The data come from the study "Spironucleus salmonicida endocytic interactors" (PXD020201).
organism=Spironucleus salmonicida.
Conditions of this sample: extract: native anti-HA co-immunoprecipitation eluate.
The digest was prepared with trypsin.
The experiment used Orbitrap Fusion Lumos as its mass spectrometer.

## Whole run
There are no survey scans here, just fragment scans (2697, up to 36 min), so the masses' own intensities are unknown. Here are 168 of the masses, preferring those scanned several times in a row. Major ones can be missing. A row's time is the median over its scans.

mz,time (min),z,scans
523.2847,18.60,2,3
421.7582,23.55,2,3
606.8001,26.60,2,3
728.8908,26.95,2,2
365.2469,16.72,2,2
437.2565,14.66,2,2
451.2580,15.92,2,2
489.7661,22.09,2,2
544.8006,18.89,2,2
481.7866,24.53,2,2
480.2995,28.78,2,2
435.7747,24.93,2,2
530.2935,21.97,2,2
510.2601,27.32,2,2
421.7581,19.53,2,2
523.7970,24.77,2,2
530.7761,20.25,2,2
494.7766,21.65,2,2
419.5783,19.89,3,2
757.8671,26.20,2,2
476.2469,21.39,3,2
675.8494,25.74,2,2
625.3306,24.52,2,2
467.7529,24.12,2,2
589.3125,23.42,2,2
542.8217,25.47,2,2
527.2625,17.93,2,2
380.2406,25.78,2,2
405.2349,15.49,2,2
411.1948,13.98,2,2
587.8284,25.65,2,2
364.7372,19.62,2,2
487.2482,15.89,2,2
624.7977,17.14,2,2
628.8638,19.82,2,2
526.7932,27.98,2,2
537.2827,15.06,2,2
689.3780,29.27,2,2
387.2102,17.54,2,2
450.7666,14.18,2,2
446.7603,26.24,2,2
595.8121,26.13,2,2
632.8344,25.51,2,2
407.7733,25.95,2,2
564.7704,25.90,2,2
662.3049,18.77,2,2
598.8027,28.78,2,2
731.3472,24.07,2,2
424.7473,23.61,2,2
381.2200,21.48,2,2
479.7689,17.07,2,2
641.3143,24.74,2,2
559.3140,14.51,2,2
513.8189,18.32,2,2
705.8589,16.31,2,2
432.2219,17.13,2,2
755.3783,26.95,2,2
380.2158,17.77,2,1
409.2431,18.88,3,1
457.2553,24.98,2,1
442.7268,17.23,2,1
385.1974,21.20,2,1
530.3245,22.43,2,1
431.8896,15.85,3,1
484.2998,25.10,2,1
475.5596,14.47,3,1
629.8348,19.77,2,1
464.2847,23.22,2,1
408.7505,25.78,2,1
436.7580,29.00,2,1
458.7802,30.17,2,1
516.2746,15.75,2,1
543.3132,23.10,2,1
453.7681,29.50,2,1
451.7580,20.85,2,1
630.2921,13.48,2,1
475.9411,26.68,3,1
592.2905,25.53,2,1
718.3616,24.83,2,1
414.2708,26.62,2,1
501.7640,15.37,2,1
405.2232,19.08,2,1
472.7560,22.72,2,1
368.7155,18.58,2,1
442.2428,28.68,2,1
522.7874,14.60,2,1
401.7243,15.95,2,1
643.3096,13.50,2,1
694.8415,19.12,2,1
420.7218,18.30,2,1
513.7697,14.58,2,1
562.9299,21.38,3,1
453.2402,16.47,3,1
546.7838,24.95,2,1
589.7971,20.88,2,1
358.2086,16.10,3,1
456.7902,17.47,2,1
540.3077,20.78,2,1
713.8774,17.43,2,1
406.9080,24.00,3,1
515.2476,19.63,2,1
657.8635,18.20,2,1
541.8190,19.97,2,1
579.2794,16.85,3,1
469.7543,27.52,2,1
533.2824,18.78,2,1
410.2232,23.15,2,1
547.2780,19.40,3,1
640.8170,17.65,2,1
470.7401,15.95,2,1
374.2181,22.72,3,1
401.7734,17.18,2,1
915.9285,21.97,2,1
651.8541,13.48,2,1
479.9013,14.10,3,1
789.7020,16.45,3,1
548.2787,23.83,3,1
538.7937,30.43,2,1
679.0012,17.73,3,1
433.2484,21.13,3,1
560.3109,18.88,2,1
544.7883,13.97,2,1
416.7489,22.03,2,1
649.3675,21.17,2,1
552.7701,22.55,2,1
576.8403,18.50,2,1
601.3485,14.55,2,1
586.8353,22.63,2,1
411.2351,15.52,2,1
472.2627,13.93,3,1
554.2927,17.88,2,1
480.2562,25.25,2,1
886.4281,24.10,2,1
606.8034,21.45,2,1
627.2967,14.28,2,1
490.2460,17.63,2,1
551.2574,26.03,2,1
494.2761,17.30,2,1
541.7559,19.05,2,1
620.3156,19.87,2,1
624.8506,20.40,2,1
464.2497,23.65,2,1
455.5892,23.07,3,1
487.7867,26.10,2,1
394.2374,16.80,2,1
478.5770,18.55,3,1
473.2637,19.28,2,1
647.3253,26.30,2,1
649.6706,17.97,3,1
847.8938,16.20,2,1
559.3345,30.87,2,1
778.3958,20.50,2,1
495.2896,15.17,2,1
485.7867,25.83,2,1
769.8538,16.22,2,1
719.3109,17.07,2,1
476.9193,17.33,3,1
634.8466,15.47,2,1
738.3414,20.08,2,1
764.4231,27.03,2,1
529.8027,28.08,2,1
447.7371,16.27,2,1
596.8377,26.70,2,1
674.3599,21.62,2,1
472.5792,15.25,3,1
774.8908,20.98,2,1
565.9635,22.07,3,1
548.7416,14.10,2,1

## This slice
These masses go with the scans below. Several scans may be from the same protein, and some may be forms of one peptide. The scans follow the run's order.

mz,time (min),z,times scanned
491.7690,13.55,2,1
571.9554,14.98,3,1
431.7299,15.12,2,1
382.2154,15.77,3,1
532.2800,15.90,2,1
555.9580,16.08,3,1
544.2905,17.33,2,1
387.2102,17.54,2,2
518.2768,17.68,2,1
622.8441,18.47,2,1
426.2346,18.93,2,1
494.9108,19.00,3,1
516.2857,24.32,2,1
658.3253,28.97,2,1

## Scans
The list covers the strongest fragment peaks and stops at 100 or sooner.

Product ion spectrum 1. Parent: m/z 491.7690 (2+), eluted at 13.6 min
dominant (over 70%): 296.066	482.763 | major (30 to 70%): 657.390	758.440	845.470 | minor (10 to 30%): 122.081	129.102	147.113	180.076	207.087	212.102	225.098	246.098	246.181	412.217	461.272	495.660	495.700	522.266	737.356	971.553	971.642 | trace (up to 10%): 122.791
Peak identities: y(1)-18 = 129.10, y(1) = 147.11, b(2)-18 = 207.09, b(4)^2 = 212.10, b(2) = 225.10, y(2) = 246.18, int(PVSQ) = 412.22, y(4) = 461.27, p-18^2 = 482.76, b(5) = 522.27, y(6) = 657.39, b(7) = 737.36, y(7) = 758.44, y(8) = 845.47
Possible sequences:
#1 HSTPVSQVK (confidence 99%)

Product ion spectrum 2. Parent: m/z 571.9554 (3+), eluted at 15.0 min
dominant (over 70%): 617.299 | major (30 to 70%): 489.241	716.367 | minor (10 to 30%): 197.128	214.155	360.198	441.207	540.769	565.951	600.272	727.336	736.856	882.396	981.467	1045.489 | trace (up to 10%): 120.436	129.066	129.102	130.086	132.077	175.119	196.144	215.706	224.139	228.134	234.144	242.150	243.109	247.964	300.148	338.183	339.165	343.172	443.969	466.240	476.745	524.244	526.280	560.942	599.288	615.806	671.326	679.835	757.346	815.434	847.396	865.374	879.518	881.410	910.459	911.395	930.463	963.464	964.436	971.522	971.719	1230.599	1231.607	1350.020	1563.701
Peak identities: y(1) = 175.12, a(2) = 214.16, b(2)-18 = 224.14, int(IN) = 228.13, b(2) = 242.15, int(NQ) = 243.11, y(5)-18^2 = 300.15, b(3)-18 = 338.18, b(3)-17 = 339.17, y(3)-17 = 343.17, y(3) = 360.20, b(8)-18^2 = 441.21, b(4)-18 = 466.24, y(4) = 489.24, b(5)-17 = 524.24, b(10)-17^2 = 540.77, p-18^3 = 565.95, y(5)-18 = 599.29, y(5)-17 = 600.27, y(11)^2 = 615.81, y(5) = 617.30, y(12)-17^2 = 671.33, y(12)^2 = 679.84, y(6) = 716.37, y(13)^2 = 736.86, y(7) = 815.43, b(8)-18 = 881.41, b(8)-17 = 882.40, y(8) = 930.46, b(9)-17 = 981.47, y(9) = 1045.49, y(11) = 1230.60
Possible sequences:
#1 QINQGKDDVVQENAR (confidence 99%)

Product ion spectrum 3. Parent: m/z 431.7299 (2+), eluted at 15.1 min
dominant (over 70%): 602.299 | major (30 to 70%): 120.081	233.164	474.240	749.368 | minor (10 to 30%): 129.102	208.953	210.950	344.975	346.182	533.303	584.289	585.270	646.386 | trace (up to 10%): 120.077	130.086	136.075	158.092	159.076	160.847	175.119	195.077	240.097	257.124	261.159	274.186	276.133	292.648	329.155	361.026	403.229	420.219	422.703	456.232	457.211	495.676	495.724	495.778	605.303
Peak identities: Imm-F = 120.08, y(1)-17 = 158.09, y(1) = 175.12, a(2) = 233.16, int(QQ) = 257.12, b(2) = 261.16, int(FQ) = 276.13, y(3)-17 = 329.16, y(3) = 346.18, y(4)-18 = 456.23, y(4)-17 = 457.21, y(4) = 474.24, y(5)-17 = 585.27, y(5) = 602.30, y(6) = 749.37
Possible sequences:
#1 IFQQNGR (confidence 99%)

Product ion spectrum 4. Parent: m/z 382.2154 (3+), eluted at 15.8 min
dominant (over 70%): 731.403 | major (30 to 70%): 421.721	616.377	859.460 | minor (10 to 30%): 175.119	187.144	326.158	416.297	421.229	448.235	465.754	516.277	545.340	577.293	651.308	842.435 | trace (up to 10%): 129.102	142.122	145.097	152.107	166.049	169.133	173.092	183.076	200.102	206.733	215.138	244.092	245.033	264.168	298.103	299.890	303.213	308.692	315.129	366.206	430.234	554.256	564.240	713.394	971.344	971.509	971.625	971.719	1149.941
Peak identities: int(TA-28) = 145.10, int(TA) = 173.09, y(1) = 175.12, a(2) = 187.14, int(AQ) = 200.10, b(2) = 215.14, int(QD) = 244.09, y(4)-18^2 = 264.17, y(2) = 303.21, y(5)^2 = 308.69, int(AQD) = 315.13, y(6)^2 = 366.21, y(3) = 416.30, y(7)-18^2 = 421.23, y(7)-17^2 = 421.72, y(7)^2 = 430.23, y(8)^2 = 465.75, y(9)^2 = 516.28, y(4) = 545.34, y(5) = 616.38, y(6)-18 = 713.39, y(6) = 731.40, y(7) = 859.46
Possible sequences:
#1 LTAQDAEIKR (confidence 99%)

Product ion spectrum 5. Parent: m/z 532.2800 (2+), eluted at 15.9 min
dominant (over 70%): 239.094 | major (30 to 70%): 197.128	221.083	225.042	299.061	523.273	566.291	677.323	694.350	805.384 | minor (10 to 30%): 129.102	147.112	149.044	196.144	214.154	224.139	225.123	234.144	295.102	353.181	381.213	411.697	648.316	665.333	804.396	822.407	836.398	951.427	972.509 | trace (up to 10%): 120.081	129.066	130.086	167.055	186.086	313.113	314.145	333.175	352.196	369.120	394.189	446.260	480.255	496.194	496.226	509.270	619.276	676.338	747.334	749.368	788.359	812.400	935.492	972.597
Peak identities: Imm-F = 120.08, y(1)-18 = 129.10, y(1)-17 = 130.09, y(1) = 147.11, int(QG) = 186.09, a(2) = 214.15, b(2)-18 = 224.14, b(2)-17 = 225.12, y(2) = 234.14, int(QQG) = 314.15, b(3)-18 = 352.20, b(3)-17 = 353.18, y(3) = 381.21, b(4)-18 = 480.26, y(4) = 509.27, p-18^2 = 523.27, y(5) = 566.29, b(6)-18 = 665.33, y(6)-18 = 676.34, y(6)-17 = 677.32, y(6) = 694.35, y(7)-18 = 804.40, y(7)-17 = 805.38, b(7)-18 = 812.40, y(7) = 822.41, y(8) = 935.49
Possible sequences:
#1 QLQQGQFSK (confidence 99%)
Probably mixed in: LDSTSDIDAK, charge 2, m/z 532.76; its peaks: y(3) = 333.18, y(4) = 446.26, y(6) = 648.32, y(7) = 749.37, y(8) = 836.40, y(9) = 951.43

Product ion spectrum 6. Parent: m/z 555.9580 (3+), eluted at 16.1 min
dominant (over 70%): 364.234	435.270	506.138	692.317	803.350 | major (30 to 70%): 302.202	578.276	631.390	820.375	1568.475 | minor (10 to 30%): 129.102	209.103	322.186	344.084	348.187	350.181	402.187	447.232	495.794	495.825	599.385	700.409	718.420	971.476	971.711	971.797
Peak identities: y(1)-18 = 129.10, int(HA) = 209.10, int(IHA) = 322.19, y(3) = 348.19, b(3) = 364.23, b(4) = 435.27, y(5) = 578.28, b(6) = 631.39, y(6) = 692.32, b(7)-18 = 700.41, b(7) = 718.42, y(7)-17 = 803.35, y(7) = 820.38
Possible sequences:
#1 IIHAPVSQQNTENSK (confidence 99%)

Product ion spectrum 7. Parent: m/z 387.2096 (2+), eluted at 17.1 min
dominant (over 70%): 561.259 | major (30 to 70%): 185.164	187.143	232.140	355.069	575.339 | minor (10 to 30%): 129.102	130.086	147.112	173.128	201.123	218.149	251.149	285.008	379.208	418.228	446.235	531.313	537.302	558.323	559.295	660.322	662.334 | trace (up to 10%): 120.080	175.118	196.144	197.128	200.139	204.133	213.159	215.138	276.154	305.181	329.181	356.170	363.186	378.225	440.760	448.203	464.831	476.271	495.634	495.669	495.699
Peak identities: y(1) = 175.12, a(2) = 185.16, b(2) = 213.16, y(2) = 232.14, y(4) = 446.24, y(5) = 561.26, y(6) = 660.32
Possible sequences:
#1 LVDVDGR (confidence 99%)

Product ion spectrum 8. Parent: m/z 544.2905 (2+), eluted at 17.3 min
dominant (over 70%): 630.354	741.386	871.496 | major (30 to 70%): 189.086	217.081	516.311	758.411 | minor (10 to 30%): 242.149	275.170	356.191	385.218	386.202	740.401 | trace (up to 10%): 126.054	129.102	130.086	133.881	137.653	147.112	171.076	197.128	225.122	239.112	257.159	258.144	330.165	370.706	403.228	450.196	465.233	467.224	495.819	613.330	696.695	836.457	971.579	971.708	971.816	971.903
Peak identities: y(1)-18 = 129.10, y(1)-17 = 130.09, y(1) = 147.11, a(2) = 189.09, b(2) = 217.08, int(LQ) = 242.15, y(2)-18 = 257.16, y(2)-17 = 258.14, y(2) = 275.17, b(3) = 330.17, int(LQN) = 356.19, y(3)-18 = 385.22, y(3)-17 = 386.20, y(3) = 403.23, y(4) = 516.31, y(5)-17 = 613.33, y(5) = 630.35, y(6)-17 = 741.39, y(6) = 758.41, y(7) = 871.50
Possible sequences:
#1 SELQNLQQK (confidence 99%)

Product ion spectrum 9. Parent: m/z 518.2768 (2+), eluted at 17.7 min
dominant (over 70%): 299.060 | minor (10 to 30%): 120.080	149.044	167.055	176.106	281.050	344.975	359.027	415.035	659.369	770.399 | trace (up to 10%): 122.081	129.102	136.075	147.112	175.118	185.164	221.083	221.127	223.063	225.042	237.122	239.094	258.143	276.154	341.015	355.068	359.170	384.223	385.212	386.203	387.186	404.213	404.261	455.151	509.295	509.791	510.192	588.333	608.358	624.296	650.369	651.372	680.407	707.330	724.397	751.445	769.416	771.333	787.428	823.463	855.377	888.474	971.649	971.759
Peak identities: Imm-F = 120.08, y(1)-18 = 129.10, y(1) = 147.11, a(2) = 221.13, y(2)-18 = 258.14, y(2) = 276.15, b(3)-18 = 359.17, int(QAAL) = 384.22, y(7)-18^2 = 385.21, y(3)-18 = 386.20, y(3)-17 = 387.19, y(3) = 404.21, y(5) = 588.33, y(6) = 659.37, y(7)-18 = 769.42, y(7)-17 = 770.40, y(7) = 787.43, y(8) = 888.47
Possible sequences:
#1 FTQAALQEK (confidence 99%)

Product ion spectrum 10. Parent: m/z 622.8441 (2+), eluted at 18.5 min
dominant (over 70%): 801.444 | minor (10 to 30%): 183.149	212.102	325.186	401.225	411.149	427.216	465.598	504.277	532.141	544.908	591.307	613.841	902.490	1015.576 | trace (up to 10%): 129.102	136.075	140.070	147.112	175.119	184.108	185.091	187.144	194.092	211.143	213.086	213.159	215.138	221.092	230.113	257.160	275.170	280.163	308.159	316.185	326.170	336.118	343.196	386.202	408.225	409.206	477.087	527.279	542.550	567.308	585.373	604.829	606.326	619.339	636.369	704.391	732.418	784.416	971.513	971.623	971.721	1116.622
Peak identities: y(1)-18 = 129.10, y(1) = 147.11, int(PI-28) = 183.15, int(TI-28) = 187.14, int(PI) = 211.14, b(2)-18 = 212.10, b(2)-17 = 213.09, int(TI) = 215.14, b(2) = 230.11, y(2)-18 = 257.16, y(2) = 275.17, int(TIT) = 316.19, b(3)-18 = 325.19, b(3)-17 = 326.17, b(3) = 343.20, y(3)-17 = 386.20, y(7)^2 = 401.23, b(4)-17 = 427.22, y(4) = 504.28, int(PISTQ) = 527.28, y(5) = 591.31, p-18^2 = 613.84, b(6)-18 = 636.37, y(6) = 704.39, y(7)-17 = 784.42, y(7) = 801.44, y(8) = 902.49, y(9) = 1015.58, y(10) = 1116.62
Possible sequences:
#1 QTITPISTQQK (confidence 99%)

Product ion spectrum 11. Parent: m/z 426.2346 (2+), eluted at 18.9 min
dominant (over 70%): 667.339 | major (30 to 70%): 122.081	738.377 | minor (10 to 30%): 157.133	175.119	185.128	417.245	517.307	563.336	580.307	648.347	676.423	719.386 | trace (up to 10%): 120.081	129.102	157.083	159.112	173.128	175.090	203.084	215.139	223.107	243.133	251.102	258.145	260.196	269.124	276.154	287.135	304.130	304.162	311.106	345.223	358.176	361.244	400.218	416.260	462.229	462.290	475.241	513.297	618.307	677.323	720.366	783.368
Peak identities: a(2) = 157.13, y(1) = 175.12, b(2) = 185.13, int(IE-28) = 215.14, int(SY-28) = 223.11, int(IE) = 243.13, int(SY) = 251.10, y(2)-17 = 287.14, y(2) = 304.16, y(3)-17 = 400.22, y(3) = 417.25, y(4) = 580.31, y(5) = 667.34, y(6)-18 = 720.37, y(6) = 738.38
Possible sequences:
#1 LASYIER (confidence 99%)
Probably mixed in: SSLTTTLK, charge 2, m/z 425.75; its peaks: y(2) = 260.20, y(3) = 361.24, y(4) = 462.29, y(5) = 563.34, y(6) = 676.42

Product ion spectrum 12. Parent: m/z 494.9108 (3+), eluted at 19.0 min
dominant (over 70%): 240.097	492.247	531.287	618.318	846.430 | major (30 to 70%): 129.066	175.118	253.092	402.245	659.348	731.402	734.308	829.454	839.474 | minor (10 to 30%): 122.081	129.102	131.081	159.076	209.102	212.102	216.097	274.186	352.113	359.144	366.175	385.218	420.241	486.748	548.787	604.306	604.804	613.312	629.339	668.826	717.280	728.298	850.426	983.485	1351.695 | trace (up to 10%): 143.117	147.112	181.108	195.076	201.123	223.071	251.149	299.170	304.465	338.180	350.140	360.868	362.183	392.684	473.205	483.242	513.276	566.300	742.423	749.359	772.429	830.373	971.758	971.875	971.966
Peak identities: y(1) = 175.12, int(LS) = 201.12, b(2)-18 = 240.10, int(IH) = 251.15, int(HD) = 253.09, y(2) = 274.19, int(IHD) = 366.18, y(3)-17 = 385.22, y(3) = 402.25, y(8)-18^2 = 483.24, y(8)^2 = 492.25, y(4)-18 = 513.28, y(4) = 531.29, y(9)^2 = 548.79, y(10)-18^2 = 604.31, y(10)-18^2 M+1 = 604.80, y(10)^2 = 613.31, y(5) = 618.32, y(11)-17^2 = 668.83, y(6) = 731.40, b(6)-18 = 734.31, y(7) = 846.43, y(8) = 983.49
Possible sequences:
#1 EQEIHDLSEQVR (confidence 99%)

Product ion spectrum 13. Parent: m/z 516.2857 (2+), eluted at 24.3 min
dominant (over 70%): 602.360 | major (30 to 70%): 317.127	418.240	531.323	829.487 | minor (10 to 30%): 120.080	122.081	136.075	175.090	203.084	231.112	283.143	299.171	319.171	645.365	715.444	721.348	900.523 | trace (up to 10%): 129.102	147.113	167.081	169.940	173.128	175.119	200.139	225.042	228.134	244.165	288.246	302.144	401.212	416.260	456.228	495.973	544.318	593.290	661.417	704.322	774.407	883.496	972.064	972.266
Peak identities: a(2) = 175.09, y(1) = 175.12, int(NL-28) = 200.14, b(2) = 203.08, int(NL) = 228.13, int(ANL) = 299.17, y(3)-17 = 302.14, b(3) = 317.13, y(3) = 319.17, y(4)-17 = 401.21, y(4) = 418.24, y(5) = 531.32, y(6) = 602.36, y(7) = 715.44, y(8) = 829.49, y(9)-17 = 883.50, y(9) = 900.52
Possible sequences:
#1 MANLAIVGSR (confidence 99%)

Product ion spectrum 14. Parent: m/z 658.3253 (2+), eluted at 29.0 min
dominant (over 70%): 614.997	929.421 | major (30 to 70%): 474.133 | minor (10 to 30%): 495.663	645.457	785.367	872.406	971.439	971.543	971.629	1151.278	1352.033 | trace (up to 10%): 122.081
Peak identities: y(5) = 785.37, y(6) = 872.41, y(7) = 929.42
Possible sequences:
#1 VSSIGSFWYNR (confidence 90%)

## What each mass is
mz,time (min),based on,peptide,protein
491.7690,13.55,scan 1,HSTPVSQVK,Uncharacterized protein (V6LIU5)
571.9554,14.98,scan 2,QINQGKDDVVQENAR,Uncharacterized protein (V6LN97)
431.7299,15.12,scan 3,IFQQNGR,Uncharacterized protein (V6LN97)
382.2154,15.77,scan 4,LTAQDAEIKR,Uncharacterized protein (V6LN97)
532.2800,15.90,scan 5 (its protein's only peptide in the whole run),QLQQGQFSK,Uncharacterized protein (V6LXN2) (rests on one peptide)
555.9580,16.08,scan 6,IIHAPVSQQNTENSK,Uncharacterized protein (V6LN97)
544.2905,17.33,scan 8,SELQNLQQK,Uncharacterized protein (V6LN97)
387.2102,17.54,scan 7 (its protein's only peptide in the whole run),LVDVDGR,Vacuolar ATP synthase subunit B (V6LQL3) (rests on one peptide)
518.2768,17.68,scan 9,FTQAALQEK,Uncharacterized protein (V6LIU5)
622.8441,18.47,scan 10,QTITPISTQQK,Uncharacterized protein (V6LIU5)
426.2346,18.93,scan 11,LASYIER,"Alpha-1,4 glucan phosphorylase (V6LZY3)"
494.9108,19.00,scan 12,EQEIHDLSEQVR,Uncharacterized protein (V6LN97)
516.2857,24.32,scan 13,MANLAIVGSR,"Alpha-1,4 glucan phosphorylase (V6LZY3)"
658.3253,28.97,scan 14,VSSIGSFWYNR,Uncharacterized protein (V6LN97)

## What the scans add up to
- Scans 1, 9 and 10: 3 peptides of Uncharacterized protein (SS50377_15479, V6LIU5). These scans cover residues 684-692, 1095-1105 and 1183-1191 of its 1426 residues.
- Scans 2, 3, 4, 6, 8, 12 and 14: 7 peptides of Uncharacterized protein (SS50377_14753, V6LN97). These scans cover residues 593-599, 697-707, 1038-1046, 1189-1200, 1314-1328, 1350-1364 and 1370-1379 of its 1392 residues.
- Scans 11 and 13: 2 peptides of Alpha-1,4 glucan phosphorylase (SS50377_10547, V6LZY3). These scans cover residues 462-471 and 574-580 of its 873 residues.